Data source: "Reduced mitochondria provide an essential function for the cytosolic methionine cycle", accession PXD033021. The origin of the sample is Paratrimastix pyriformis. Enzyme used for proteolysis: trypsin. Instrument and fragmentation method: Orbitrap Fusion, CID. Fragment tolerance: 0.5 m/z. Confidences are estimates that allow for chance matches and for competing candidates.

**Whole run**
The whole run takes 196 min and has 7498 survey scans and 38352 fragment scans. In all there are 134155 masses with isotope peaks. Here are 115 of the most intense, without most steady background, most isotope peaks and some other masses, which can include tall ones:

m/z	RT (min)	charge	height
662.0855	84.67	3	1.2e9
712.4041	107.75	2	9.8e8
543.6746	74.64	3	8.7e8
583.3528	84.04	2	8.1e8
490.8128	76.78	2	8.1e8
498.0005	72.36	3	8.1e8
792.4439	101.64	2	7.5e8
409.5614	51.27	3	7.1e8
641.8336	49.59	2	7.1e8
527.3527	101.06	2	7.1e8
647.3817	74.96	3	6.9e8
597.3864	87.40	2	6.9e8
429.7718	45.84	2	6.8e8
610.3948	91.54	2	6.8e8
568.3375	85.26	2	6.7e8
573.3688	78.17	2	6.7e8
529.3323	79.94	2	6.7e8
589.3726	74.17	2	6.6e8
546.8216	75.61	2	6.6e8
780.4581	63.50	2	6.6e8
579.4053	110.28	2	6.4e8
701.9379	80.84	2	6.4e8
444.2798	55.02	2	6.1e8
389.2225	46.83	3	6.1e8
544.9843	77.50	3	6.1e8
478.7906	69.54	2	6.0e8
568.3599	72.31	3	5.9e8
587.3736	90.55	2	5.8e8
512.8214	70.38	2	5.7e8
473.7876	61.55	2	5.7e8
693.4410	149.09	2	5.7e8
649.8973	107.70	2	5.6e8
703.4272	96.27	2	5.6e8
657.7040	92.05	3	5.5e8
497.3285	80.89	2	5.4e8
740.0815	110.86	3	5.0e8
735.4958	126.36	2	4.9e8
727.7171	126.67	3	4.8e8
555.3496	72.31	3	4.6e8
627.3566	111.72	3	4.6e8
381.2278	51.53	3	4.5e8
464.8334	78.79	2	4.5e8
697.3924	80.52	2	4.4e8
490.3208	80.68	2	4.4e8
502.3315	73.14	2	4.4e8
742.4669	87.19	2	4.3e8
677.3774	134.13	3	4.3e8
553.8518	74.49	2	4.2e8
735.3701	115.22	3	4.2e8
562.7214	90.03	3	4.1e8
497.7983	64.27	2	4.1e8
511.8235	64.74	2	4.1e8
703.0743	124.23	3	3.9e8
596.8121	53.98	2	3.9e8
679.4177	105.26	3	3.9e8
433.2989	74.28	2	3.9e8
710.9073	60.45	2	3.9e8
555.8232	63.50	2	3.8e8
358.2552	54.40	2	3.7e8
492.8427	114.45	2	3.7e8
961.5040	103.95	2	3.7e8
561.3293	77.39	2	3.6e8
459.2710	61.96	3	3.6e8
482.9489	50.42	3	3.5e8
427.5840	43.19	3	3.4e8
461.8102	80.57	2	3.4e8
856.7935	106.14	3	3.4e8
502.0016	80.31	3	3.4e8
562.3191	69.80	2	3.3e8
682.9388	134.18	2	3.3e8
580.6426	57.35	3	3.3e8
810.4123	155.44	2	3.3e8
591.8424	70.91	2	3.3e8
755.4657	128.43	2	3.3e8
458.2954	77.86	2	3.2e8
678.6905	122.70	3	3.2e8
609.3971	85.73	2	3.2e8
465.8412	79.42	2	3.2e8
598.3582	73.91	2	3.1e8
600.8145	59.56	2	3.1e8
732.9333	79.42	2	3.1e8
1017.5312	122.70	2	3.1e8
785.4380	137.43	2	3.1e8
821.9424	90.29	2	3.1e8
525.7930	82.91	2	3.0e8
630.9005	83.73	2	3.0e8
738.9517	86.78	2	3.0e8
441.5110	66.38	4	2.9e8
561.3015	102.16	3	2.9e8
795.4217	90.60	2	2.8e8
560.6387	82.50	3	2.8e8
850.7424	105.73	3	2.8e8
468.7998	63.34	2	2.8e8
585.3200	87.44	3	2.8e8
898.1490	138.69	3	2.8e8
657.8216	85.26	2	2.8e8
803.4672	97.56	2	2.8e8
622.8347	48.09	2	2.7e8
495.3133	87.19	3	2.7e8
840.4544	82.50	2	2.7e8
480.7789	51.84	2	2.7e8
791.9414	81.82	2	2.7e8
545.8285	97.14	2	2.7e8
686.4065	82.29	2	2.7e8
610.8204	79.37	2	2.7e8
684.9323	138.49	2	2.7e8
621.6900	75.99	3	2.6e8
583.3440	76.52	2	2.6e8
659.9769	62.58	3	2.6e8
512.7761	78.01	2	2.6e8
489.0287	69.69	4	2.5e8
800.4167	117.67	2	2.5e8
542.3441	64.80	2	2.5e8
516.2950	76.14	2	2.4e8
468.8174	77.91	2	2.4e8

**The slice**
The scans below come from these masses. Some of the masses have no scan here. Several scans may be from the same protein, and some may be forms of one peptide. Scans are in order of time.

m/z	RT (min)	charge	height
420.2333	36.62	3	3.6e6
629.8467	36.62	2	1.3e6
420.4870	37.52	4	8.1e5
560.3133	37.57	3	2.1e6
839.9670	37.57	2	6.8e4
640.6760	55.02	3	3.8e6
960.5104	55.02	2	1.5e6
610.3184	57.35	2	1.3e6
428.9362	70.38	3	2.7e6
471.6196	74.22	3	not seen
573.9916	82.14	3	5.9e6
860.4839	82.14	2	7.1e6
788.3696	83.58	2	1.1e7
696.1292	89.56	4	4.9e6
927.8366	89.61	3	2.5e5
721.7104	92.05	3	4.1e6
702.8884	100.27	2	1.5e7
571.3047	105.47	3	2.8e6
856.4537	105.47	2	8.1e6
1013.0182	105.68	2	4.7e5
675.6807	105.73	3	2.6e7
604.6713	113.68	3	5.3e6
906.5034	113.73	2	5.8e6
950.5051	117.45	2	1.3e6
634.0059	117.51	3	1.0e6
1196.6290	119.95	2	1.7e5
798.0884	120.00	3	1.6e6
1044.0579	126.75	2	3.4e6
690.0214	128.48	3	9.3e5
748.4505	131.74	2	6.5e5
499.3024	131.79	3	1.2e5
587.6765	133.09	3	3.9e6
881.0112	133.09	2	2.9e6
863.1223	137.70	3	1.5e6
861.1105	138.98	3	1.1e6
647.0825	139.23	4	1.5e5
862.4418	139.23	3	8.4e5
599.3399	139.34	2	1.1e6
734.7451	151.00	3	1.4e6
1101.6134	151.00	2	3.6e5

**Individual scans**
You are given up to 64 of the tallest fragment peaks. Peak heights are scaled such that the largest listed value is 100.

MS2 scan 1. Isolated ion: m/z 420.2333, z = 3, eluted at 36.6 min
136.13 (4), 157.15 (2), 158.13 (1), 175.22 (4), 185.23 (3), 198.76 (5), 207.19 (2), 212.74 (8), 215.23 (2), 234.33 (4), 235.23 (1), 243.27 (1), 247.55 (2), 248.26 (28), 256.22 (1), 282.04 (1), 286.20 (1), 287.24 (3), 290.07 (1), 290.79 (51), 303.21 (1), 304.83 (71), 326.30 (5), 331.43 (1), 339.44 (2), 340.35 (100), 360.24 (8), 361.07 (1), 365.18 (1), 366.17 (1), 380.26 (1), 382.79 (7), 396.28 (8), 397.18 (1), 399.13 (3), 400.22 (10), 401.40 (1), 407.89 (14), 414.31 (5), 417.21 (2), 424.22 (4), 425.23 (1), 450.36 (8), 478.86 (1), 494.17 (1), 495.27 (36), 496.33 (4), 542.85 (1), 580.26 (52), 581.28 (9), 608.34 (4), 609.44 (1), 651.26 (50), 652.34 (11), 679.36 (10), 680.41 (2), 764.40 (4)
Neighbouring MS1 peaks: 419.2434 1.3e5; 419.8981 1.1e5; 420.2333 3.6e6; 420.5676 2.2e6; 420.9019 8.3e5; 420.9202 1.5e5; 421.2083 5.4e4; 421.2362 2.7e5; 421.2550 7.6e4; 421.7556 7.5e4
Annotation: {"imm Y": 136.13, "y1-H2O": 157.15, "y1": 175.22, "b2++": 212.74, "b3++": 248.26, "b1": 287.24, "y5++": 290.79, "b4++": 304.83, "y6++": 326.30, "b5++": 340.35, "y3": 360.24, "y3 isotope": 361.07, "y7++": 382.79, "a2": 396.28, "y4-H2O": 399.13, "y4-NH3": 400.22, "y4-NH3 isotope": 401.40, "parent-H2O+++": 414.31, "b2": 424.22, "b2 isotope": 425.23, "b7++": 450.36, "b3": 495.27, "b3 isotope": 496.33, "y5": 580.26, "y5 isotope": 581.28, "b4": 608.34, "b4 isotope": 609.44, "y6": 651.26, "y6 isotope": 652.34, "b5": 679.36, "b5 isotope": 680.41, "y7": 764.40}
Ranked matches:
- (+229.16)-GHALAYGGQR (99%)
From: UBR-type domain-containing protein (PAPYR_8638, A0ABQ8UDN7)

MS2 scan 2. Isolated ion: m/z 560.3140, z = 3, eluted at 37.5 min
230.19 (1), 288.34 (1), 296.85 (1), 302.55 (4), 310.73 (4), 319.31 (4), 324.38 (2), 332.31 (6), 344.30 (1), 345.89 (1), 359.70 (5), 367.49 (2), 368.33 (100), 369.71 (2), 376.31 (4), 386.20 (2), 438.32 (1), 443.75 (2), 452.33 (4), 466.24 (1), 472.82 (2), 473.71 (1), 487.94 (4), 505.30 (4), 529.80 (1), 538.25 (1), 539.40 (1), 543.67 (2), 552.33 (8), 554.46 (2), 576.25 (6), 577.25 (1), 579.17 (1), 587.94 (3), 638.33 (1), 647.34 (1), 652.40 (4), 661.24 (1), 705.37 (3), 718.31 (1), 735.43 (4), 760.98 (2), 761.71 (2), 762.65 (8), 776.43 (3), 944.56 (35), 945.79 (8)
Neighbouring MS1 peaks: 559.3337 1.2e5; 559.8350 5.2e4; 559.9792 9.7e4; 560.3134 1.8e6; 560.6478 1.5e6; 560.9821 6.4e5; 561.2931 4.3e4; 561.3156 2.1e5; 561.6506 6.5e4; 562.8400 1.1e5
Annotation: {"b3++": 310.73, "b4++": 368.33, "y1": 376.31, "b6++": 452.33, "b7++": 487.94, "y2": 505.30, "b8++": 552.33, "parent-H2O+++": 554.46, "y3": 576.25, "y3 isotope": 577.25, "b9++": 587.94, "b10++": 652.40, "y4": 705.37, "b4": 735.43, "y5": 776.43, "y7": 944.56}
Ranked matches:
- (+229.16)-RPHDPAAEAEK(+229.16) (99%)
From: RRM domain-containing protein (PAPYR_895, A0ABQ8UY22)

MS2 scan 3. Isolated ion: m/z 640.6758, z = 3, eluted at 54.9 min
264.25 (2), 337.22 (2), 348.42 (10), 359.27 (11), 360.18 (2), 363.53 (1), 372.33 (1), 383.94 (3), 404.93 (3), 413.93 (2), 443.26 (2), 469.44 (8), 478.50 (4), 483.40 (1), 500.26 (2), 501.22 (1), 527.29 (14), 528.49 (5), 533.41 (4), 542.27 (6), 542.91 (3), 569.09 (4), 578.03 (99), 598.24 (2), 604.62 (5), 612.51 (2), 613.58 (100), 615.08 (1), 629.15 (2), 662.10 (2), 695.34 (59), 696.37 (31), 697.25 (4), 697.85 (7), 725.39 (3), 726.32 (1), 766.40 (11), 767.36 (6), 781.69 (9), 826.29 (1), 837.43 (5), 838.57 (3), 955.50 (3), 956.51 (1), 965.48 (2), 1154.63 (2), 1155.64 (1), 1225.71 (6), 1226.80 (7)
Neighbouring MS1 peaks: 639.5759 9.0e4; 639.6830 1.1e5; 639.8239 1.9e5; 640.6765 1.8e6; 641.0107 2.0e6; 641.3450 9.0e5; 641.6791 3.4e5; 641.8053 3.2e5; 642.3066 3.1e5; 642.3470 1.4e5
Annotation: {"y5++": 264.25, "y7++": 348.42, "y3": 359.27, "y3 isotope": 360.18, "y8++": 383.94, "b3": 443.26, "b4": 500.26, "y5": 527.29, "b9-H2O++": 533.41, "b9++": 542.27, "b10++": 578.03, "b11++": 613.58, "y7": 695.34, "y7 isotope": 696.37, "b6": 725.39, "b6 isotope": 726.32, "y8": 766.40, "y8 isotope": 767.36, "b15++": 781.69, "y9": 837.43, "y9 isotope": 838.57, "b8": 955.50, "b8 isotope": 956.51, "y10": 965.48, "b10": 1154.63, "b10 isotope": 1155.64, "b11": 1225.71}
Ranked matches:
- (+229.16)-AAAGPQTEQAAPAPAPSR (99%)
From: UBR-type domain-containing protein (PAPYR_8638, A0ABQ8UDN7)

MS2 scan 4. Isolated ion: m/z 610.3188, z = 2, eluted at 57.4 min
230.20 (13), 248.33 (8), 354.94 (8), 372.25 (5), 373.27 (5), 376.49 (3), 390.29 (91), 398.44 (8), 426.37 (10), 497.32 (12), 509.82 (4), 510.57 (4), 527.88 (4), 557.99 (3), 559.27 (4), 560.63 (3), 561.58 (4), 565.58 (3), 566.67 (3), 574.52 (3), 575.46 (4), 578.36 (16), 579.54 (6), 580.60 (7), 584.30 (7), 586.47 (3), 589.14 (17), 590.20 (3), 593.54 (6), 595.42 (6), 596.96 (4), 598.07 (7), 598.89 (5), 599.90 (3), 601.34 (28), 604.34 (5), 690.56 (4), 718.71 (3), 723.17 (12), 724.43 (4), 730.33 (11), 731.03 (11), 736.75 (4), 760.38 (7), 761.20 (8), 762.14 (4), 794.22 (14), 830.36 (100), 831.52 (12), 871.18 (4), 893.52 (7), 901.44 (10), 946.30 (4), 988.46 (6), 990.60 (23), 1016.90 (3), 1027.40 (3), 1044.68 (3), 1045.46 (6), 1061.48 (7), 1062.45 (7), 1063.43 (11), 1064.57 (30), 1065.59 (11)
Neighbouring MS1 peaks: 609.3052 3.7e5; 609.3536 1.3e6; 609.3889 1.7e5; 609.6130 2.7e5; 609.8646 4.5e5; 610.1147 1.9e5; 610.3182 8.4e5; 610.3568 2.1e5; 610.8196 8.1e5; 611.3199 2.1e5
Annotation: {"y4-H2O": 372.25, "y4": 390.29, "a2": 398.44, "b2": 426.37, "b3": 497.32, "b4": 584.30, "parent-H2O++": 601.34, "y7": 723.17, "y8": 794.22, "b6": 830.36, "b6 isotope": 831.52, "y9": 893.52, "b7": 901.44, "b8": 988.46, "b9-H2O": 1027.40, "b9": 1045.46}
Ranked matches:
- (+229.16)-PVASMDASGR (99%)
From: Coatomer subunit beta' (PAPYR_10407, A0ABQ9YMM1)

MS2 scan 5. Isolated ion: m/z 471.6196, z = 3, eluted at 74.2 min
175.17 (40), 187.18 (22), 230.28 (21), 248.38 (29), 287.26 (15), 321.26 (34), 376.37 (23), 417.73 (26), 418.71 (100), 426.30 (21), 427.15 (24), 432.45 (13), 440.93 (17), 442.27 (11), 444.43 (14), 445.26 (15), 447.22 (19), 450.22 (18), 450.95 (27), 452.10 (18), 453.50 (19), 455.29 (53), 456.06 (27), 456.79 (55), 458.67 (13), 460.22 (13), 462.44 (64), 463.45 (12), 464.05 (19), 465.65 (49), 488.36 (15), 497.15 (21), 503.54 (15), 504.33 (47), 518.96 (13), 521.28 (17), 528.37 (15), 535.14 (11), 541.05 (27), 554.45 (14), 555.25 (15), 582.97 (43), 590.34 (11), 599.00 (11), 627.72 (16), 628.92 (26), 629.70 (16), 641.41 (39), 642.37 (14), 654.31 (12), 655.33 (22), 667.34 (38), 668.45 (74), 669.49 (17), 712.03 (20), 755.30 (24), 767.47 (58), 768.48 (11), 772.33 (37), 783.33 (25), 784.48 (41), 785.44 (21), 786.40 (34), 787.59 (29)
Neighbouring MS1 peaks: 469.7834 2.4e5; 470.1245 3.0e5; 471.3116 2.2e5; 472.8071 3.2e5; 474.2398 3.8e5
Annotation: {"y4++ or b4++": 321.26, "y1": 376.37, "y2": 447.22, "b6++": 455.29, "parent-H2O+++": 465.65, "y3": 504.33, "b3": 528.37, "y4 or b4": 641.41, "y5": 772.33}
Ranked matches:
- (+229.16)-INAIMHGAK(+229.16) (55%)
- none of these (45%)
From: KIF-binding protein (PAPYR_7301, A0ABQ8UHW1), if the peptide is right

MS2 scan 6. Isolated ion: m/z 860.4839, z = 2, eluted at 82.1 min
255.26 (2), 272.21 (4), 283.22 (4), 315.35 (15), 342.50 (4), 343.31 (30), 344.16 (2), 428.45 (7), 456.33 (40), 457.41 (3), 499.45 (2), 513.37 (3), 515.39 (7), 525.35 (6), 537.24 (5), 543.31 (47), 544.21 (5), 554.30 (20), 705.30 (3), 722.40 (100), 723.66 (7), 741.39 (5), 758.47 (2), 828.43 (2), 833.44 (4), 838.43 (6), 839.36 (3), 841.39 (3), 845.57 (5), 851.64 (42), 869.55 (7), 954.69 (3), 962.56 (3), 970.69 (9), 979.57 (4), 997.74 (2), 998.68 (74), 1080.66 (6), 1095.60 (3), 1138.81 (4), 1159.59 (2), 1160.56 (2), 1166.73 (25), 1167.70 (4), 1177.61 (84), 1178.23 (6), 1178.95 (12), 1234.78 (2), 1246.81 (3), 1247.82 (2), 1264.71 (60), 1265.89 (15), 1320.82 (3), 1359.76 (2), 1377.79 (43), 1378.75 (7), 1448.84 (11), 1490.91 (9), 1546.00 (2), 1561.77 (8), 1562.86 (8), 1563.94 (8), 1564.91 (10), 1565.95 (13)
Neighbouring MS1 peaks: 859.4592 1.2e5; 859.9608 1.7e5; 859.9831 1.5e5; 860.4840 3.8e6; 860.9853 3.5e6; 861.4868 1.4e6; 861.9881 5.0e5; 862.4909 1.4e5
Annotation: {"y2-NH3": 255.26, "y2": 272.21, "a1": 315.35, "b1": 343.31, "a2": 428.45, "b2": 456.33, "a3": 515.39, "b3-H2O": 525.35, "y5-NH3": 537.24, "b3": 543.31, "b3 isotope": 544.21, "y5": 554.30, "y7": 722.40, "b5": 741.39, "y8-H2O": 833.44, "parent-H2O++": 851.64, "b6": 869.55, "y9-NH3": 962.56, "a7": 970.69, "y9": 979.57, "b7": 998.68, "y10": 1080.66, "b8": 1095.60, "y11-H2O": 1159.59, "b9": 1166.73, "b9 isotope": 1167.70, "y11": 1177.61, "b10-NH3": 1246.81, "b10-NH3 isotope": 1247.82, "y12": 1264.71, "y12 isotope": 1265.89, "b11": 1320.82, "y13-H2O": 1359.76, "y13": 1377.79, "y13 isotope": 1378.75, "b12": 1448.84, "b13": 1546.00}
Ranked matches:
- (+229.16)-LLSPTQEPAPGQPR (99%)
From: COMPASS component SPP1 (PAPYR_6242, A0ABQ8UI68)

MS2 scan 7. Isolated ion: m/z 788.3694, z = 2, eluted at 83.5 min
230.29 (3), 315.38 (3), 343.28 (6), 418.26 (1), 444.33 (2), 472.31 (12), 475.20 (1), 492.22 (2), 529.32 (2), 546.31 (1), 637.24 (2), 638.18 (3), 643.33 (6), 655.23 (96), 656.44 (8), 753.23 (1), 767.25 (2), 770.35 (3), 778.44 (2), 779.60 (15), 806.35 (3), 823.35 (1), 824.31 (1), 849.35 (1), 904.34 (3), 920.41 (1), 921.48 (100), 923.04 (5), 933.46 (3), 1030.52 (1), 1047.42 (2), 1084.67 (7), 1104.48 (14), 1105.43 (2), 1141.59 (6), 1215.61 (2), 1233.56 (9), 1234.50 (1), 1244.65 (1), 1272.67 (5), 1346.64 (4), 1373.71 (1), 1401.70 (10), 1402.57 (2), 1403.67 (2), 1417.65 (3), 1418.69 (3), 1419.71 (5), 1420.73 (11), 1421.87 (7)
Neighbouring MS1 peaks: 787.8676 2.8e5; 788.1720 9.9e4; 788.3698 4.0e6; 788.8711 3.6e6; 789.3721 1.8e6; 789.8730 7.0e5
Annotation: {"a1": 315.38, "b1": 343.28, "a2": 444.33, "b2": 472.31, "y4": 492.22, "b3": 529.32, "b4": 643.33, "y5": 655.23, "y6": 770.35, "parent-H2O++": 779.60, "b5": 806.35, "b6-NH3": 904.34, "b6": 921.48, "y7": 933.46, "b7": 1084.67, "y9": 1104.48, "y9 isotope": 1105.43, "b8": 1141.59, "y10": 1233.56, "y10 isotope": 1234.50, "b9": 1272.67, "b10": 1401.70, "b10 isotope": 1402.57}
Ranked matches:
- (+229.16)-LEGNYDYGMER (99%)
From: Coatomer subunit beta' (PAPYR_10407, A0ABQ9YMM1)

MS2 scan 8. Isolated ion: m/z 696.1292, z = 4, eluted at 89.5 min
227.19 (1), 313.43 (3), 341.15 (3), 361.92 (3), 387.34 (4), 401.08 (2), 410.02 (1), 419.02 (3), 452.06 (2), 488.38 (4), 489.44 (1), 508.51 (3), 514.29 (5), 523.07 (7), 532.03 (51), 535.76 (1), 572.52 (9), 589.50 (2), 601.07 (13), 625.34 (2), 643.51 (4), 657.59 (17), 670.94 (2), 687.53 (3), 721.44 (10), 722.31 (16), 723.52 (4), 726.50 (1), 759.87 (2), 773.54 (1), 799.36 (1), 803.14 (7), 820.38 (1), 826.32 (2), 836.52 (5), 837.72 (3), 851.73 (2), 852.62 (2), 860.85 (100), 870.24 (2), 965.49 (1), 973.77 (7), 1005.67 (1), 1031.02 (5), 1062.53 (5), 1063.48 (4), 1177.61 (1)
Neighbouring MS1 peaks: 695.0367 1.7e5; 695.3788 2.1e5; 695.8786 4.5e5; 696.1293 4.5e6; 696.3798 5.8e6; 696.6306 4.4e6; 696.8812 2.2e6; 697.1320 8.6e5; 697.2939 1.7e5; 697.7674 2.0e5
Annotation: {"y5++": 313.43, "y6++": 361.92, "y3": 387.34, "y7++": 419.02, "b4++": 452.06, "y4": 488.38, "y4 isotope": 489.44, "b5++": 508.51, "y9++": 532.03, "b6++": 572.52, "y10++": 589.50, "b7++": 601.07, "b8++": 657.59, "b9++": 721.44, "y6": 722.31, "b3": 773.54, "b10++": 803.14, "y7": 836.52, "y7 isotope": 837.72, "b11++": 860.85, "b13++": 973.77, "y10": 1177.61}
Ranked matches:
- (+229.16)-AK(+229.16)DELQGLQYDPENPHTVLR (99%)
From: RRM domain-containing protein (PAPYR_895, A0ABQ8UY22)

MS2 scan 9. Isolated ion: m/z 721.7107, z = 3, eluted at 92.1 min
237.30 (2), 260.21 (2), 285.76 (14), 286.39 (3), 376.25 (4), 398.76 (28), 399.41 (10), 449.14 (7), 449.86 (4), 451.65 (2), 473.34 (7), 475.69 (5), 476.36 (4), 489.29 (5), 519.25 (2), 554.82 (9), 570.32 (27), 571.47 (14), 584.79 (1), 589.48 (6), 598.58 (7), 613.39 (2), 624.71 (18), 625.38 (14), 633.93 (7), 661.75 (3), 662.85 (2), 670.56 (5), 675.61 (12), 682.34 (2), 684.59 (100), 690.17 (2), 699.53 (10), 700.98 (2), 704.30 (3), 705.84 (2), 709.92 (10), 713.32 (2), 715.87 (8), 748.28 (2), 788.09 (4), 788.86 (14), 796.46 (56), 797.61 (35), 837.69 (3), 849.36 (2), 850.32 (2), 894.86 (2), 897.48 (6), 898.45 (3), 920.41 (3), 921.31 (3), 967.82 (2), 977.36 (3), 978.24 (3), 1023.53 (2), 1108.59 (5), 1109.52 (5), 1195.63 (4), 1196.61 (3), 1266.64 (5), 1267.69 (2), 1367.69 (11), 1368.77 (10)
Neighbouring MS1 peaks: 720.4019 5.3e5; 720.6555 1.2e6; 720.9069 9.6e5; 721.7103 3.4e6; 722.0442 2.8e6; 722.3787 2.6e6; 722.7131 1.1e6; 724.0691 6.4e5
Annotation: {"y2++": 237.30, "y3++": 285.76, "y1": 376.25, "y5++": 398.76, "y2": 473.34, "y8-H2O++": 519.25, "b8++": 554.82, "y3": 570.32, "b10-H2O++": 624.71, "b10++": 633.93, "b11-H2O++": 675.61, "b11++": 684.59, "y4 or y12-H2O++": 699.53, "parent-H2O+++": 715.87, "b13-H2O++ or b13-NH3++": 788.86, "y5": 796.46, "y6": 897.48, "y6 isotope": 898.45, "b6": 920.41, "b7": 977.36, "b8": 1108.59, "b9": 1195.63, "b9 isotope": 1196.61, "b10": 1266.64, "b10 isotope": 1267.69, "b11": 1367.69, "b11 isotope": 1368.77}
Ranked matches:
- (+229.16)-FDQQTAGMSATPEPPK(+229.16) (99%)
From: COMPASS component SPP1 (PAPYR_6242, A0ABQ8UI68)

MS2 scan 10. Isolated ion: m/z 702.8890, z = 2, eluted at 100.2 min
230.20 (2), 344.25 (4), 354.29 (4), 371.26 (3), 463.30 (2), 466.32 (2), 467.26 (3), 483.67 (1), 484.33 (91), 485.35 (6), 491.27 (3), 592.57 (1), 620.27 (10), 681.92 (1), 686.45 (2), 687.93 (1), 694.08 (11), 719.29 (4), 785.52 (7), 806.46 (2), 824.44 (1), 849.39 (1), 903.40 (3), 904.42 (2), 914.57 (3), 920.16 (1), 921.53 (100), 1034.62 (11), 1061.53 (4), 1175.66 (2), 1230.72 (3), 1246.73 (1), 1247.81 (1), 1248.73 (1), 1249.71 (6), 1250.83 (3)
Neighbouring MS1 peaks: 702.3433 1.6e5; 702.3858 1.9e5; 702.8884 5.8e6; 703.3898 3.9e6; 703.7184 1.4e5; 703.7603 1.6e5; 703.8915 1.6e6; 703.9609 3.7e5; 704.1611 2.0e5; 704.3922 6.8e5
Annotation: {"b1": 344.25, "y3-NH3": 354.29, "y3": 371.26, "a2": 463.30, "y4-H2O": 466.32, "y4-NH3": 467.26, "y4": 484.33, "y4 isotope": 485.35, "b2": 491.27, "b3": 620.27, "y6": 686.45, "parent-H2O++": 694.08, "b4": 719.29, "y7": 785.52, "b5": 806.46, "b6-H2O": 903.40, "y8": 914.57, "b6": 921.53, "b7": 1034.62, "y9": 1061.53, "b9": 1230.72}
Ranked matches:
- (+229.16)-NFEVSDLPVR (99%)
From: Coatomer subunit beta' (PAPYR_10407, A0ABQ9YMM1)

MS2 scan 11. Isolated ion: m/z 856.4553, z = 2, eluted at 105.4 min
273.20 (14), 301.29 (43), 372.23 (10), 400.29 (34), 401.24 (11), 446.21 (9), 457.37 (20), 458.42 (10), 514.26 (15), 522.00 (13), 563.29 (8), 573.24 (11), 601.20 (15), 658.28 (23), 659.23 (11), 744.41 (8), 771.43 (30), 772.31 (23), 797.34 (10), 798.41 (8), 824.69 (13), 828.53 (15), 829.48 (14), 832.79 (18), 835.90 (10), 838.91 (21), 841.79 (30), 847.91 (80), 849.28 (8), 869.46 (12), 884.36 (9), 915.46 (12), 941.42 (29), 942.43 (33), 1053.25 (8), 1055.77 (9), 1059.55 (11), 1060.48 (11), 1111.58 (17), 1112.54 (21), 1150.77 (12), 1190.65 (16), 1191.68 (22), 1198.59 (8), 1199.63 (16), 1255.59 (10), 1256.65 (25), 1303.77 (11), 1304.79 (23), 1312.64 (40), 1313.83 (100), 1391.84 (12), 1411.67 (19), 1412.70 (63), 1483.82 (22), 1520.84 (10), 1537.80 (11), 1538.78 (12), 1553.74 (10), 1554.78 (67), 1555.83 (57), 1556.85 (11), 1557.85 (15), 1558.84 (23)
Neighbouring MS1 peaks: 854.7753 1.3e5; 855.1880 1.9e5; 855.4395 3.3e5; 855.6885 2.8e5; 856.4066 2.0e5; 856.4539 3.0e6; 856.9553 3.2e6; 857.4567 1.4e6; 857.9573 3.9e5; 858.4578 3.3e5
Annotation: {"a1": 273.20, "b1": 301.29, "a2": 372.23, "b2": 400.29, "b2 isotope": 401.24, "b3": 457.37, "b4": 514.26, "b6": 658.28, "b6 isotope": 659.23, "b7": 771.43, "y7": 797.34, "b8": 828.53, "parent-H2O++": 847.91, "y8": 884.36, "b9": 915.46, "y9": 941.42, "b11": 1059.55, "y11": 1111.58, "b12": 1190.65, "y12": 1198.59, "y13": 1255.59, "b13": 1303.77, "y14": 1312.64, "y15": 1411.67, "b15": 1537.80, "b15 isotope": 1538.78}
Ranked matches:
- (+229.16)-AVGGSGLGSSGMLSFR (99%)
From: Protein transport protein Sec61 subunit beta (PAPYR_7685, A0ABQ8UJI8)

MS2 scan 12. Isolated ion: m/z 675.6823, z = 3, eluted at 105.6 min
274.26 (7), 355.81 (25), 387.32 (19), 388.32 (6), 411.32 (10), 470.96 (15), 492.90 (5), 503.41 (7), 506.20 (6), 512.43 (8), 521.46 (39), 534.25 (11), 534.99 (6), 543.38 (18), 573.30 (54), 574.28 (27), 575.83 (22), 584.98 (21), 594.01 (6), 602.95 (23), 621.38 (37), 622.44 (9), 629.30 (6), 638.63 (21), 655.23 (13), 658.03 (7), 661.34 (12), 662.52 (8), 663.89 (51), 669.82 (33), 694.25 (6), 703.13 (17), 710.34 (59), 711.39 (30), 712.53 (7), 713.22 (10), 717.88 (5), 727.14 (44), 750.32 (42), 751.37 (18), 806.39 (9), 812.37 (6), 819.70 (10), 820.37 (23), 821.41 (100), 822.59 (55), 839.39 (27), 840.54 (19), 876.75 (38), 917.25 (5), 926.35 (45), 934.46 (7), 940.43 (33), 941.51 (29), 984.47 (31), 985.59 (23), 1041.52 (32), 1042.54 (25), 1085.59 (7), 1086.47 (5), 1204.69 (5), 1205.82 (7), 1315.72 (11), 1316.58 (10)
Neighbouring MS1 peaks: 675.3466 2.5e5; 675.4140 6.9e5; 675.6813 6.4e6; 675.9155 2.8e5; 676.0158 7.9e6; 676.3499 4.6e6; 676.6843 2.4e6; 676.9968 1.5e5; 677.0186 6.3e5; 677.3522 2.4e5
Annotation: {"y2": 274.26, "y5++": 355.81, "y3": 387.32, "y3 isotope": 388.32, "b5++ or y6-H2O++": 411.32, "y7++": 470.96, "b2": 506.20, "y8-H2O++": 512.43, "y8++": 521.46, "b7-H2O++": 534.25, "b7++": 543.38, "y4": 573.30, "y4 isotope": 574.28, "b8-H2O++": 584.98, "y9++": 602.95, "b3": 621.38, "b3 isotope": 622.44, "y10-H2O++": 629.30, "y10++": 638.63, "parent-H2O+++": 669.82, "y11++": 703.13, "y5": 710.34, "y5 isotope": 711.39, "b10-H2O++": 717.88, "b10++": 727.14, "b4": 750.32, "b4 isotope": 751.37, "b11++": 820.37, "b5": 821.41, "b5 isotope": 822.59, "y6": 839.39, "y6 isotope": 840.54, "b12++": 876.75, "b13++": 926.35, "y7": 940.43, "b6": 984.47, "b6 isotope": 985.59, "y8": 1041.52, "y8 isotope": 1042.54, "b7": 1085.59, "b7 isotope": 1086.47, "y9": 1204.69, "b9": 1315.72, "b9 isotope": 1316.58}
Ranked matches:
- (+229.16)-YIDEAYTTEHWIVR (99%)
From: dolichyl-diphosphooligosaccharide--protein glycotransferase (PAPYR_2101, A0ABQ8UQT7)

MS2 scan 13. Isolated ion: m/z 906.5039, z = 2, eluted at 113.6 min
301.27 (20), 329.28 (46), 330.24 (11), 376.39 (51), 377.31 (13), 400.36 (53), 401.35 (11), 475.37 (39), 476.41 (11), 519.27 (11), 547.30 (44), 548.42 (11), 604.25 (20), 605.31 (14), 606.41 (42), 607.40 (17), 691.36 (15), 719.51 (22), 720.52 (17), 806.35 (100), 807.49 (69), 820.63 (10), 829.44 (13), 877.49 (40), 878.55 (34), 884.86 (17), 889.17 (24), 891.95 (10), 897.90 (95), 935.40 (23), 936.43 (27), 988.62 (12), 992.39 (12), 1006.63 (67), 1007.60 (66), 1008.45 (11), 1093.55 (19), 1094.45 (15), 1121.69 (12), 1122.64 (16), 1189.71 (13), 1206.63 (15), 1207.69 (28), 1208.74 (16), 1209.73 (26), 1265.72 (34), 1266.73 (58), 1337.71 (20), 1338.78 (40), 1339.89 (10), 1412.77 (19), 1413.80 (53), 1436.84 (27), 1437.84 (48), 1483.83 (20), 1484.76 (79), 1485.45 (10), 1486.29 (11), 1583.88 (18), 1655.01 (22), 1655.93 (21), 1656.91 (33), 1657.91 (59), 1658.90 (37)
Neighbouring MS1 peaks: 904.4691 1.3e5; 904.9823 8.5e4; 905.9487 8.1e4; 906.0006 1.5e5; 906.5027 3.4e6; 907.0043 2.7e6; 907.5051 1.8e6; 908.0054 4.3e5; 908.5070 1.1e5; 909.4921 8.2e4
Annotation: {"a1": 301.27, "b1": 329.28, "y1": 376.39, "y1 isotope": 377.31, "b2": 400.36, "b2 isotope": 401.35, "y2": 475.37, "y2 isotope": 476.41, "a3": 519.27, "b3": 547.30, "b3 isotope": 548.42, "b4": 604.25, "y3": 606.41, "y3 isotope": 607.40, "b5": 691.36, "y4": 719.51, "b6": 806.35, "y5": 820.63, "y6": 877.49, "parent-H2O++": 897.90, "b7": 935.40, "y7-H2O": 988.62, "b8": 992.39, "y7": 1006.63, "b9": 1093.55, "b9 isotope": 1094.45, "y8": 1121.69, "b10": 1206.63, "y10": 1265.72, "b11": 1337.71, "y11": 1412.77, "b12": 1436.84, "y12": 1483.83}
Ranked matches:
- (+229.16)-VAFGSDEGTLMVK(+229.16) (99%)
From: Coatomer subunit beta' (PAPYR_10407, A0ABQ9YMM1)

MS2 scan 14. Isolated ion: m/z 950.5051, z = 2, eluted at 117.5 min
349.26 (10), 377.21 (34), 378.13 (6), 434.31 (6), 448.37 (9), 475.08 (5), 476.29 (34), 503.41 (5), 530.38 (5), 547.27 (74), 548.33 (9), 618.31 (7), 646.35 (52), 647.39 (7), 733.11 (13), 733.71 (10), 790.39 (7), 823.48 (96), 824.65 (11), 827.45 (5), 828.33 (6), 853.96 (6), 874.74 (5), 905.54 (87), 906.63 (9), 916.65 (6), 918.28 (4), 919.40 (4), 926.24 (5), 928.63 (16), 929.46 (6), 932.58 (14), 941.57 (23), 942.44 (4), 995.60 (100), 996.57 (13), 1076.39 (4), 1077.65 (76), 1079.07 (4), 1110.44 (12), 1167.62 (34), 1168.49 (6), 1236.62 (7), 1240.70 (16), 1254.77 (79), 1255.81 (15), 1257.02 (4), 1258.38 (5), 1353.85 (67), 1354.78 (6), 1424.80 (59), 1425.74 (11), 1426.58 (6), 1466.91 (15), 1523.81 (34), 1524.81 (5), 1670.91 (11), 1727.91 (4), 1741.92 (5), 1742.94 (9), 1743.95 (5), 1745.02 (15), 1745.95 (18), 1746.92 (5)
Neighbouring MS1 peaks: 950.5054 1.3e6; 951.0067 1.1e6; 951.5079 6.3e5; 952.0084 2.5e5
Annotation: {"a1": 349.26, "b1": 377.21, "b1 isotope": 378.13, "y4": 434.31, "a2": 448.37, "b2": 476.29, "y5 or b3": 547.27, "b4": 646.35, "b4 isotope": 647.39, "b5": 733.71, "b6": 790.39, "y7": 823.48, "y7 isotope": 824.65, "b7": 905.54, "b7 isotope": 906.63, "parent-H2O++": 941.57, "y9": 995.60, "y9 isotope": 996.57, "b9": 1077.65, "y10": 1110.44, "y11": 1167.62, "y11 isotope": 1168.49, "y12-H2O": 1236.62, "b10": 1240.70, "y12": 1254.77, "y12 isotope": 1255.81, "y13": 1353.85, "y13 isotope": 1354.78, "y14": 1424.80, "y14 isotope": 1425.74, "b12": 1466.91, "y15": 1523.81, "y15 isotope": 1524.81}
Ranked matches:
- (+229.16)-FVAVSGDGDYIISTAR (99%)
From: Coatomer subunit beta' (PAPYR_10407, A0ABQ9YMM1)

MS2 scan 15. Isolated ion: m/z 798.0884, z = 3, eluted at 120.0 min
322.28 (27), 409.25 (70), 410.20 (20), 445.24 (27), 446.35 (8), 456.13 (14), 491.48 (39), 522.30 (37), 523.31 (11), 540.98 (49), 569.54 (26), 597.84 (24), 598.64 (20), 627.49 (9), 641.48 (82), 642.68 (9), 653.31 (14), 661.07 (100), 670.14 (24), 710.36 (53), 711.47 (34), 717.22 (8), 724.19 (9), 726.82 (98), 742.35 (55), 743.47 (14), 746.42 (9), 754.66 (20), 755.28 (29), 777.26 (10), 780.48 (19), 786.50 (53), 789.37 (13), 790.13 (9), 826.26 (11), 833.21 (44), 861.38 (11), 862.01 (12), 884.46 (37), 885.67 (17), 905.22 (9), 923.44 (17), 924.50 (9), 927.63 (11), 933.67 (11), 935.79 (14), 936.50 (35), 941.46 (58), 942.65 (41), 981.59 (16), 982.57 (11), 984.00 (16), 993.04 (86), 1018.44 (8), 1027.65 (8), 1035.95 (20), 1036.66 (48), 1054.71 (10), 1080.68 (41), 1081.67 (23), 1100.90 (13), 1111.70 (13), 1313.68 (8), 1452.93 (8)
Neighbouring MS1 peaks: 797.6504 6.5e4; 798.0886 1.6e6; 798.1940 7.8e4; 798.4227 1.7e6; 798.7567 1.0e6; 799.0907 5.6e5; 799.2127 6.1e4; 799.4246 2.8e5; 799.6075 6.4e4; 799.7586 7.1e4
Relative to scan 11, the neutral mass is about 680.35 Da heavier. The peaks in common include scan 11's y8, y9 and y11. Shifted by that mass: that scan's b1 to 981.59 (b9 here), b2 to 1080.68 (b10 here).
Annotation: {"y2": 322.28, "y3": 409.25, "y3 isotope": 410.20, "b3": 445.24, "b3 isotope": 446.35, "b9++": 491.48, "y4": 522.30, "y4 isotope": 523.31, "b10++": 540.98, "b11++": 569.54, "b12++": 597.84, "b13++ or b5": 641.48, "y5": 653.31, "b14-H2O++": 661.07, "b14++": 670.14, "y6": 710.36, "b15++": 726.82, "b6 or y16++": 742.35, "b16++": 755.28, "y17++": 777.26, "y7-NH3": 780.48, "y18++": 826.26, "b18-H2O++": 833.21, "y8": 884.46, "y9-H2O": 923.44, "y9-H2O isotope": 924.50, "y9": 941.46, "y9 isotope": 942.65, "b9": 981.59, "b9 isotope": 982.57, "b22++": 1035.95, "b10": 1080.68, "b10 isotope": 1081.67, "y11": 1111.70}
Ranked matches:
- (+229.16)-GSAPVTPAAVGGSGLGSSGMLSFR (99%)
From: Protein transport protein Sec61 subunit beta (PAPYR_7685, A0ABQ8UJI8)

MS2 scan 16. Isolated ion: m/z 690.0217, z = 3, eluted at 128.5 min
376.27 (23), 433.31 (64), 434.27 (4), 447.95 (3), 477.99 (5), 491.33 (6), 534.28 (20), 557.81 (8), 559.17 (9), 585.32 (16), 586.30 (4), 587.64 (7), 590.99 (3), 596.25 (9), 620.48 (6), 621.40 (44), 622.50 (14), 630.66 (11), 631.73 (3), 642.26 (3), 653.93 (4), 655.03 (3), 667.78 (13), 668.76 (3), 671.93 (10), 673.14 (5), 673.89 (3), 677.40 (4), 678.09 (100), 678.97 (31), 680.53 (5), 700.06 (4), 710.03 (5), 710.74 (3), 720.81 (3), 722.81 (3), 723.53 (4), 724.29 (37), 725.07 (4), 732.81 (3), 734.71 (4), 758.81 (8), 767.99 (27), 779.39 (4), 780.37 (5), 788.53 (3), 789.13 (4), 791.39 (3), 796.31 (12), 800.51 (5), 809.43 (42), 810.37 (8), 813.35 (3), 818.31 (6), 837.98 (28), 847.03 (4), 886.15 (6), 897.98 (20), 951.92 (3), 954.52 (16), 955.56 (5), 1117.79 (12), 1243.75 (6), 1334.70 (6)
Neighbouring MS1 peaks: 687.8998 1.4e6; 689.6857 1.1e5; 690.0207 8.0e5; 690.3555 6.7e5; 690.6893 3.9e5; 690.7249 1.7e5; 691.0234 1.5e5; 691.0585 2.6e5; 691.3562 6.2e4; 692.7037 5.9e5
Annotation: {"y1": 376.27, "y2": 433.31, "y2 isotope": 434.27, "y3": 534.28, "y8++": 557.81, "b7++": 559.17, "y4": 621.40, "y4 isotope": 622.50, "b9++": 667.78, "b10++": 724.29, "b11-H2O++": 758.81, "b11++": 767.99, "b12-H2O++": 809.43, "b13-H2O++": 837.98, "b13++": 847.03, "b6": 954.52, "b6 isotope": 955.56, "b9": 1334.70}
Ranked matches:
- (+229.16)-GYFDEIYGC(+57.02)ISTGK(+229.16) (99%)
From: non-specific serine/threonine protein kinase (PAPYR_11773, A0ABQ8U336)

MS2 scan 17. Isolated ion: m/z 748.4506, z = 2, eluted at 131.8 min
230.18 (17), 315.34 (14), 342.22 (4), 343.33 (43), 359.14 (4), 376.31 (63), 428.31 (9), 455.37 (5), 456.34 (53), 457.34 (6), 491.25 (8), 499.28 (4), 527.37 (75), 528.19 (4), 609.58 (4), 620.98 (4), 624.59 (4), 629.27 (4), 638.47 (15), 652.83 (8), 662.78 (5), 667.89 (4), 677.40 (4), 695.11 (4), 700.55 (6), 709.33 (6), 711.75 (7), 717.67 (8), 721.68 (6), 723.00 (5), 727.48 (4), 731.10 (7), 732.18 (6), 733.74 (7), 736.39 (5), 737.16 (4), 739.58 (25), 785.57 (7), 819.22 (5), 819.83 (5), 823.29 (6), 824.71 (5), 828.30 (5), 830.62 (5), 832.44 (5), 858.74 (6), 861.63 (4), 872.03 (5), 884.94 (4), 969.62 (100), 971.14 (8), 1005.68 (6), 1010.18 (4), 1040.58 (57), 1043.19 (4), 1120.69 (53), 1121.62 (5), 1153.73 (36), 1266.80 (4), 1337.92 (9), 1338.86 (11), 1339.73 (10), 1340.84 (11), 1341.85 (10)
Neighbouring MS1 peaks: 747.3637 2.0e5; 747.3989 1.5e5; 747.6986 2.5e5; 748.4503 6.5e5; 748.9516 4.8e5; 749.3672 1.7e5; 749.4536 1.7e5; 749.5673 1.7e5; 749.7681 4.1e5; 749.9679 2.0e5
Annotation: {"a1": 315.34, "b1": 343.33, "y1": 376.31, "a2": 428.31, "b2": 456.34, "b2 isotope": 457.34, "y2": 491.25, "b3": 527.37, "b3 isotope": 528.19, "b4": 624.59, "y3": 638.47, "parent-H2O++": 739.58, "y4": 785.57, "a6": 830.62, "y6": 969.62, "b7": 1005.68, "y7": 1040.58, "b8": 1120.69, "b8 isotope": 1121.62, "y8": 1153.73}
Ranked matches:
- (+229.16)-LIAPSFFDK(+229.16) (99%)
From: COMPASS component SPP1 (PAPYR_6242, A0ABQ8UI68)

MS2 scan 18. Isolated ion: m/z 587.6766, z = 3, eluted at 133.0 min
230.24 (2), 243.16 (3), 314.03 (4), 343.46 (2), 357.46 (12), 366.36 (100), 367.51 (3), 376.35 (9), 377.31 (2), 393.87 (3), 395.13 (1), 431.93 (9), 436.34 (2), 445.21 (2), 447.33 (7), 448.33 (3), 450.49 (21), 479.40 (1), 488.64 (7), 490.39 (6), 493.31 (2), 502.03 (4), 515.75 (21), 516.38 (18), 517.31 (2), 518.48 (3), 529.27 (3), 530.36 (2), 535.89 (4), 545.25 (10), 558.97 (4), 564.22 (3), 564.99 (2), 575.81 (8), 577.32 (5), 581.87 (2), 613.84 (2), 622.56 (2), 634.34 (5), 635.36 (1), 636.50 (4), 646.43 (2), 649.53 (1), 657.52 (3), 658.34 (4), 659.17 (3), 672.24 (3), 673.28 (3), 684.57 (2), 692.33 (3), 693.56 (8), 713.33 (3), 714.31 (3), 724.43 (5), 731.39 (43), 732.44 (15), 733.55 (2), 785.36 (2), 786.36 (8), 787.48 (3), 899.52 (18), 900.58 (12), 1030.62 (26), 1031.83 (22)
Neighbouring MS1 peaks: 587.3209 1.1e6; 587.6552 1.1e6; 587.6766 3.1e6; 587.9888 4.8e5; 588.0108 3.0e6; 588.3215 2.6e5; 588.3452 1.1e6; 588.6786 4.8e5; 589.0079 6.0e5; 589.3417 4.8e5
Annotation: {"y5++": 366.36, "y1": 376.35, "y1 isotope": 377.31, "y6++": 431.93, "b6++": 450.49, "y2": 490.39, "b7++": 515.75, "b2": 529.27, "y3": 577.32, "y4": 634.34, "y4 isotope": 635.36, "b10++": 636.50, "y5-H2O": 713.33, "y5": 731.39, "y5 isotope": 732.44, "b5": 786.36, "b5 isotope": 787.48, "b6": 899.52, "b6 isotope": 900.58, "b7": 1030.62}
Ranked matches:
- (+229.16)-IWSIGLMPGSNK(+229.16) (99%)
From: Coatomer subunit beta' (PAPYR_10407, A0ABQ9YMM1)

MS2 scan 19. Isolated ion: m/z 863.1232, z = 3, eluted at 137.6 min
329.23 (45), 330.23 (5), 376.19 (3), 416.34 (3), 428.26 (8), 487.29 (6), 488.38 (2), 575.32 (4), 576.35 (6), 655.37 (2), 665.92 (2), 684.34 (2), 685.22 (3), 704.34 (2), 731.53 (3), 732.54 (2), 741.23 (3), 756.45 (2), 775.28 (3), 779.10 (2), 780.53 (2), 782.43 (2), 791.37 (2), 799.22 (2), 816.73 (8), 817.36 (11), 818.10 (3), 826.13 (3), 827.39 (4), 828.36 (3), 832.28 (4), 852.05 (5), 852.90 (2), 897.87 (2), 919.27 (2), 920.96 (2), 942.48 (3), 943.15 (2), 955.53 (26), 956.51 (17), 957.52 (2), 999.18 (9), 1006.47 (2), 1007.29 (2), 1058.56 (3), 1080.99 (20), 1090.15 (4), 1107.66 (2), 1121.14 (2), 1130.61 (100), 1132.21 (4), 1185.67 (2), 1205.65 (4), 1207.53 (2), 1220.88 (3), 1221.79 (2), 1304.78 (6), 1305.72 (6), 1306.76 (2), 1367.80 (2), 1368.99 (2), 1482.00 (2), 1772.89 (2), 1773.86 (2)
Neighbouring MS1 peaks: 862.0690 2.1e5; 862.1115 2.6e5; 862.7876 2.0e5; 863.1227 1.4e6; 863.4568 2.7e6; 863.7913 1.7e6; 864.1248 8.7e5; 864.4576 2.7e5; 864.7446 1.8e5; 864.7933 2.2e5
Annotation: {"y3": 329.23, "b1": 416.34, "y4": 428.26, "b2": 487.29, "b2 isotope": 488.38, "y5": 575.32, "b4": 655.37, "y6": 704.34, "b5": 756.45, "y7": 775.28, "y16++": 817.36, "b14-H2O++": 826.13, "b6": 827.39, "b17++": 942.48, "b7": 955.53, "b7 isotope": 956.51, "y10": 1006.47, "b19++": 1080.99, "y11": 1107.66}
Ranked matches:
- (+229.16)-WAPATAQPPAFITSSGAEFVPGR (99%)
From: UBR-type domain-containing protein (PAPYR_8638, A0ABQ8UDN7)

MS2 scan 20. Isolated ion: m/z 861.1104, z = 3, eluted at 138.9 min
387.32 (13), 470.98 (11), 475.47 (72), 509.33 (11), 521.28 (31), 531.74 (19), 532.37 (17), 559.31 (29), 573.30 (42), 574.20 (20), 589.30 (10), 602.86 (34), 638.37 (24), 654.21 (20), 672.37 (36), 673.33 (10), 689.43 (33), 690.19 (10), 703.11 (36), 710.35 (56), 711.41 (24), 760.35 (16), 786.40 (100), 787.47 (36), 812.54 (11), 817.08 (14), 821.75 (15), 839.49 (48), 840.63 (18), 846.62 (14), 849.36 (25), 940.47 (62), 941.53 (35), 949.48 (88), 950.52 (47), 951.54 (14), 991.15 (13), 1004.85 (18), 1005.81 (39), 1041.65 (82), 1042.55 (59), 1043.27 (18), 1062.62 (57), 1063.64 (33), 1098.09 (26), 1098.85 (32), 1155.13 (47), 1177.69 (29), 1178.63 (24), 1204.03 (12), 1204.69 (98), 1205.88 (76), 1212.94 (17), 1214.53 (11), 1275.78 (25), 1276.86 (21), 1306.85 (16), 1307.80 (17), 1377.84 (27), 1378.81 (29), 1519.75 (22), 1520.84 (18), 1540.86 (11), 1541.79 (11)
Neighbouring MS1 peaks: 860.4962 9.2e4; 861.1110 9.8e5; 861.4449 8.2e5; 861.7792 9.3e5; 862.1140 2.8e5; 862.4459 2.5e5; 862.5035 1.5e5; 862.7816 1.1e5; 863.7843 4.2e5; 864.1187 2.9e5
Compared with scan 12, the neutral mass is about 556.28 Da heavier. Shared peaks include that scan's y6, y7, y7++, y8, y8++, y9++, y10++ and y11++. Moved by the same mass, divided by the ion's charge: that scan's b3 to 1177.69 (b8 here), b5 to 1377.84 (b10 here), b6 to 1540.86 (b11 here), b7++ to 821.75 (b12++ here), b10++ to 1004.85 (b15++ here).
Annotation: {"y3": 387.32, "y7++": 470.98, "y8++": 521.28, "b7++": 531.74, "b3": 559.31, "y4": 573.30, "y4 isotope": 574.20, "b8++": 589.30, "y9++": 602.86, "y10++": 638.37, "b4": 672.37, "b4 isotope": 673.33, "b10++": 689.43, "y11++": 703.11, "y5": 710.35, "y5 isotope": 711.41, "y12++": 760.35, "b5": 786.40, "b5 isotope": 787.47, "b12-H2O++": 812.54, "y13++": 817.08, "b12++": 821.75, "y6": 839.49, "y6 isotope": 840.63, "y7": 940.47, "y7 isotope": 941.53, "b6": 949.48, "b6 isotope": 950.52, "b15++": 1004.85, "y8": 1041.65, "y8 isotope": 1042.55, "b7 or y17++": 1062.62, "b16++": 1098.09, "b8": 1177.69, "b8 isotope": 1178.63, "b18++": 1204.03, "b10": 1377.84, "b10 isotope": 1378.81, "y12": 1519.75, "y12 isotope": 1520.84, "b11": 1540.86, "b11 isotope": 1541.79}
Ranked matches:
- (+229.16)-DITLNYIDEAYTTEHWIVR (99%)
From: dolichyl-diphosphooligosaccharide--protein glycotransferase (PAPYR_2101, A0ABQ8UQT7)

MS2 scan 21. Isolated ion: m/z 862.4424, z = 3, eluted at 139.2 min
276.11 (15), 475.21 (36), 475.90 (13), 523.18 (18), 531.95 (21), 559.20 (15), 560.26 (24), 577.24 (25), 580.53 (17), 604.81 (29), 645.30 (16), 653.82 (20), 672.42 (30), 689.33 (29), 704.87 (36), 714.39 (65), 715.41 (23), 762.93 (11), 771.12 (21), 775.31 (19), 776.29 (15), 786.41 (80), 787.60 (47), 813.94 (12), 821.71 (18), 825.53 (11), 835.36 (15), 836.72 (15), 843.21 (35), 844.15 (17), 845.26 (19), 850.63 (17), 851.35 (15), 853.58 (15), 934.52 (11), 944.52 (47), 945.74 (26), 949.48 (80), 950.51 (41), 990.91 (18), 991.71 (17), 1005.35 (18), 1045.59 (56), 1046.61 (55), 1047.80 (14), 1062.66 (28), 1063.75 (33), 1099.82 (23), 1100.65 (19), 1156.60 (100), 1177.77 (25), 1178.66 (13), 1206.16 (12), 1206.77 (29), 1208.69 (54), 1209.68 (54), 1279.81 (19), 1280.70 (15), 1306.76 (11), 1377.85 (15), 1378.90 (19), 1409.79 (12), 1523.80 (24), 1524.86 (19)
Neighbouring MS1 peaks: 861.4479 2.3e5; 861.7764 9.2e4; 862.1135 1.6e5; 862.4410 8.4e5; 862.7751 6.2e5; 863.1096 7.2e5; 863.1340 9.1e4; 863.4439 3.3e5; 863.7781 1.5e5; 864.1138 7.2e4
Compared with scan 20, the neutral mass is about 4.00 Da heavier. The peaks in common include that scan's b3, b4, b5, b6, b8, b10, b10++ and b12++. Shifted by that mass, divided by the ion's charge: that scan's b18++ to 1206.16, y4 to 577.24, y5 to 714.39, y6 to 843.21, y7 to 944.52.
Annotation: {"b3": 559.20, "y4-NH3": 560.26, "y4": 577.24, "y9++": 604.81, "b9++": 653.82, "b4": 672.42, "b10++": 689.33, "y11++": 704.87, "y5": 714.39, "y5 isotope": 715.41, "b11++": 771.12, "b5": 786.41, "b5 isotope": 787.60, "b12++": 821.71, "y6-H2O": 825.53, "y6": 843.21, "y6 isotope": 844.15, "y7": 944.52, "b6": 949.48, "b6 isotope": 950.51, "b15++ or y16-H2O++": 1005.35, "y8": 1045.59, "b7": 1062.66, "b17++": 1156.60, "b8": 1177.77, "b8 isotope": 1178.66, "b18++": 1206.16, "y9": 1208.69, "y10": 1279.81, "y10 isotope": 1280.70, "b9": 1306.76, "b10": 1377.85, "y12": 1523.80, "y12 isotope": 1524.86}
Ranked matches:
- (+229.16)-DITLNYIDEAYTTEHW(+3.99)IVR (90%)
From: dolichyl-diphosphooligosaccharide--protein glycotransferase (PAPYR_2101, A0ABQ8UQT7)

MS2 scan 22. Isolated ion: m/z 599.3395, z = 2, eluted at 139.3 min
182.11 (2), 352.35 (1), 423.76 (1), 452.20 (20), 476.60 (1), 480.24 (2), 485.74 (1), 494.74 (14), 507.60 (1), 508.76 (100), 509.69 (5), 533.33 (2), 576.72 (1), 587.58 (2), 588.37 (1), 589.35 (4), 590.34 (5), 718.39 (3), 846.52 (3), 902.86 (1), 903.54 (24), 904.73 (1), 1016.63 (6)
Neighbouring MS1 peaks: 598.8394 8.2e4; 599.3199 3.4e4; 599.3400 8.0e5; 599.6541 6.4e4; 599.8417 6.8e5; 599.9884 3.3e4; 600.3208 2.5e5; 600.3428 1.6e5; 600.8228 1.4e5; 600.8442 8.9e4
Annotation: {"y1": 182.11, "y4": 480.24, "b3": 589.35, "parent-H2O++": 590.34, "b4": 718.39, "b5": 846.52, "b6": 903.54, "b6 isotope": 904.73, "b7": 1016.63}
Ranked matches:
- (+229.16)-FLVEQGIY (99%)
From: dolichyl-diphosphooligosaccharide--protein glycotransferase (PAPYR_2101, A0ABQ8UQT7)

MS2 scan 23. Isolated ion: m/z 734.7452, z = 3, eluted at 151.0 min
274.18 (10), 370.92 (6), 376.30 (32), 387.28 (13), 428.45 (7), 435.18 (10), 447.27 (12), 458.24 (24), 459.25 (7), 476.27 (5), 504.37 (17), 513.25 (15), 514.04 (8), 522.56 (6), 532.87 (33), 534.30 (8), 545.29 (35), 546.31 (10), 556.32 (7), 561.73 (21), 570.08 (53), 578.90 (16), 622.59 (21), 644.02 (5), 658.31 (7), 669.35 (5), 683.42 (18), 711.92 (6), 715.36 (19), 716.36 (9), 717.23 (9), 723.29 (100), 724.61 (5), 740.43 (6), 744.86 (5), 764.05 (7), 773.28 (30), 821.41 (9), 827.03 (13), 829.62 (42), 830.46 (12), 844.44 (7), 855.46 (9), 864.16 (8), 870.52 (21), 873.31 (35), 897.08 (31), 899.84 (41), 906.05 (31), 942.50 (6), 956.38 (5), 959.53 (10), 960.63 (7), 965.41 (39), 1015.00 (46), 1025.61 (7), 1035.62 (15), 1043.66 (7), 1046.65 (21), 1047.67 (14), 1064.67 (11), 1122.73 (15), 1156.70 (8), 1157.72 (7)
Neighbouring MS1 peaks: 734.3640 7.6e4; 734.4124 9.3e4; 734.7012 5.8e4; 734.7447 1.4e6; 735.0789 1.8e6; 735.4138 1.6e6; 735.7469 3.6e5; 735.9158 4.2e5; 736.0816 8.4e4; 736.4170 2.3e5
Annotation: {"y2": 274.18, "y3": 387.28, "y4": 458.24, "y4 isotope": 459.25, "y5": 545.29, "y5 isotope": 546.31, "b3": 556.32, "b9-H2O++": 570.08, "b9++": 578.90, "b10++": 622.59, "y6": 658.31, "b4": 669.35, "y7": 715.36, "y7 isotope": 716.36, "b5": 740.43, "b13-H2O++": 764.05, "b13++": 773.28, "b14++": 829.62, "y8": 844.44, "b6": 855.46, "b15-H2O++": 864.16, "b15++": 873.31, "b7": 942.50, "y9": 959.53, "y9 isotope": 960.63, "b17++": 965.41, "b18++": 1015.00, "b8-H2O": 1025.61, "b8": 1043.66, "y10": 1046.65, "y10 isotope": 1047.67, "b9": 1156.70, "b9 isotope": 1157.72}
Ranked matches:
- (+229.16)-VLNLADSTLSDEGLSALVR (99%)
From: F-box domain-containing protein (PAPYR_3917, A0ABQ8UKX6)

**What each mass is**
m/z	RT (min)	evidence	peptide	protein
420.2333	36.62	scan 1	(+229.16)-GHALAYGGQR	UBR-type domain-containing protein (A0ABQ8UDN7)
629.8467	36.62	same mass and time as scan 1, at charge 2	(+229.16)-GHALAYGGQR	UBR-type domain-containing protein (A0ABQ8UDN7)
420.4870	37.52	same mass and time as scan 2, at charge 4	(+229.16)-RPHDPAAEAEK(+229.16)	RRM domain-containing protein (A0ABQ8UY22)
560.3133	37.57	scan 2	(+229.16)-RPHDPAAEAEK(+229.16)	RRM domain-containing protein (A0ABQ8UY22)
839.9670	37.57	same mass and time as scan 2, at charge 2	(+229.16)-RPHDPAAEAEK(+229.16)	RRM domain-containing protein (A0ABQ8UY22)
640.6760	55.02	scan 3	(+229.16)-AAAGPQTEQAAPAPAPSR	UBR-type domain-containing protein (A0ABQ8UDN7)
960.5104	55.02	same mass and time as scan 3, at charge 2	(+229.16)-AAAGPQTEQAAPAPAPSR	UBR-type domain-containing protein (A0ABQ8UDN7)
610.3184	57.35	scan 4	(+229.16)-PVASMDASGR	Coatomer subunit beta' (A0ABQ9YMM1)
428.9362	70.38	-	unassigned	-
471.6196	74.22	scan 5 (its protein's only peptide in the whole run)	(+229.16)-INAIMHGAK(+229.16) (uncertain)	KIF-binding protein (A0ABQ8UHW1), if the peptide is right (rests on one peptide)
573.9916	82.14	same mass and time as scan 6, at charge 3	(+229.16)-LLSPTQEPAPGQPR	COMPASS component SPP1 (A0ABQ8UI68)
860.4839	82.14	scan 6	(+229.16)-LLSPTQEPAPGQPR	COMPASS component SPP1 (A0ABQ8UI68)
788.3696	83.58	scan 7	(+229.16)-LEGNYDYGMER	Coatomer subunit beta' (A0ABQ9YMM1)
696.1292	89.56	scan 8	(+229.16)-AK(+229.16)DELQGLQYDPENPHTVLR	RRM domain-containing protein (A0ABQ8UY22)
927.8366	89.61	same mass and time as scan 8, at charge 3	(+229.16)-AK(+229.16)DELQGLQYDPENPHTVLR	RRM domain-containing protein (A0ABQ8UY22)
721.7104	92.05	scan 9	(+229.16)-FDQQTAGMSATPEPPK(+229.16)	COMPASS component SPP1 (A0ABQ8UI68)
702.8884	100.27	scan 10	(+229.16)-NFEVSDLPVR	Coatomer subunit beta' (A0ABQ9YMM1)
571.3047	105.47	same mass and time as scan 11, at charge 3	(+229.16)-AVGGSGLGSSGMLSFR	Protein transport protein Sec61 subunit beta (A0ABQ8UJI8)
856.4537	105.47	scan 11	(+229.16)-AVGGSGLGSSGMLSFR	Protein transport protein Sec61 subunit beta (A0ABQ8UJI8)
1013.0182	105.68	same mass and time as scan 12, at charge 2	(+229.16)-YIDEAYTTEHWIVR	dolichyl-diphosphooligosaccharide--protein glycotransferase (A0ABQ8UQT7)
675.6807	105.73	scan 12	(+229.16)-YIDEAYTTEHWIVR	dolichyl-diphosphooligosaccharide--protein glycotransferase (A0ABQ8UQT7)
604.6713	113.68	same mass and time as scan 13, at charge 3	(+229.16)-VAFGSDEGTLMVK(+229.16)	Coatomer subunit beta' (A0ABQ9YMM1)
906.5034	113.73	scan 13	(+229.16)-VAFGSDEGTLMVK(+229.16)	Coatomer subunit beta' (A0ABQ9YMM1)
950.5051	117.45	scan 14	(+229.16)-FVAVSGDGDYIISTAR	Coatomer subunit beta' (A0ABQ9YMM1)
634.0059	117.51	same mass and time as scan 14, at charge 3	(+229.16)-FVAVSGDGDYIISTAR	Coatomer subunit beta' (A0ABQ9YMM1)
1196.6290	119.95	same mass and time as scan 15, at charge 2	(+229.16)-GSAPVTPAAVGGSGLGSSGMLSFR	Protein transport protein Sec61 subunit beta (A0ABQ8UJI8)
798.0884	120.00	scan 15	(+229.16)-GSAPVTPAAVGGSGLGSSGMLSFR	Protein transport protein Sec61 subunit beta (A0ABQ8UJI8)
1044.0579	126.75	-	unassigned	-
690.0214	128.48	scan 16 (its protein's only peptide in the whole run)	(+229.16)-GYFDEIYGC(+57.02)ISTGK(+229.16)	non-specific serine/threonine protein kinase (A0ABQ8U336) (rests on one peptide)
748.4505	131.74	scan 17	(+229.16)-LIAPSFFDK(+229.16)	COMPASS component SPP1 (A0ABQ8UI68)
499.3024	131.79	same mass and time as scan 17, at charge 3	(+229.16)-LIAPSFFDK(+229.16)	COMPASS component SPP1 (A0ABQ8UI68)
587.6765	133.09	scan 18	(+229.16)-IWSIGLMPGSNK(+229.16)	Coatomer subunit beta' (A0ABQ9YMM1)
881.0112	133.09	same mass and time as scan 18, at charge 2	(+229.16)-IWSIGLMPGSNK(+229.16)	Coatomer subunit beta' (A0ABQ9YMM1)
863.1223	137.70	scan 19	(+229.16)-WAPATAQPPAFITSSGAEFVPGR	UBR-type domain-containing protein (A0ABQ8UDN7)
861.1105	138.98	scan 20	(+229.16)-DITLNYIDEAYTTEHWIVR	dolichyl-diphosphooligosaccharide--protein glycotransferase (A0ABQ8UQT7)
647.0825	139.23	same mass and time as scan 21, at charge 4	(+229.16)-DITLNYIDEAYTTEHW(+3.99)IVR	dolichyl-diphosphooligosaccharide--protein glycotransferase (A0ABQ8UQT7)
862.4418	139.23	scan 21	(+229.16)-DITLNYIDEAYTTEHW(+3.99)IVR	dolichyl-diphosphooligosaccharide--protein glycotransferase (A0ABQ8UQT7)
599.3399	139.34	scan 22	(+229.16)-FLVEQGIY	dolichyl-diphosphooligosaccharide--protein glycotransferase (A0ABQ8UQT7)
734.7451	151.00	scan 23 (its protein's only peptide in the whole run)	(+229.16)-VLNLADSTLSDEGLSALVR	F-box domain-containing protein (A0ABQ8UKX6) (rests on one peptide)
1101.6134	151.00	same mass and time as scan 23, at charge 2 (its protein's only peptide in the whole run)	(+229.16)-VLNLADSTLSDEGLSALVR	F-box domain-containing protein (A0ABQ8UKX6) (rests on one peptide)

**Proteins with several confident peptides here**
- Scans 1, 3 and 19: 3 peptides of UBR-type domain-containing protein (PAPYR_8638, A0ABQ8UDN7). These scans cover residues 788-810, 1114-1131 and 1971-1980 of its 2080 residues.
- Scans 2 and 8: 2 peptides of RRM domain-containing protein (PAPYR_895, A0ABQ8UY22). These scans cover residues 115-134 and 146-156 of its 330 residues.
- Scans 4, 7, 10, 13, 14 and 18: 6 peptides of Coatomer subunit beta' (PAPYR_10407, A0ABQ9YMM1). These scans cover residues 4-13, 248-283, 289-298 and 403-418 of its 837 residues.
- Scans 6, 9 and 17: 3 peptides of COMPASS component SPP1 (PAPYR_6242, A0ABQ8UI68). These scans cover residues 322-337, 450-463 and 520-528 of its 643 residues.
- Scans 11 and 15: 2 peptides of Protein transport protein Sec61 subunit beta (PAPYR_7685, A0ABQ8UJI8). These scans cover residues 629-652 of its 689 residues.
- Scans 12, 20, 21 and 22: 3 peptides of dolichyl-diphosphooligosaccharide--protein glycotransferase (PAPYR_2101, A0ABQ8UQT7). These scans cover residues 895-902 and 1533-1551 of its 1561 residues.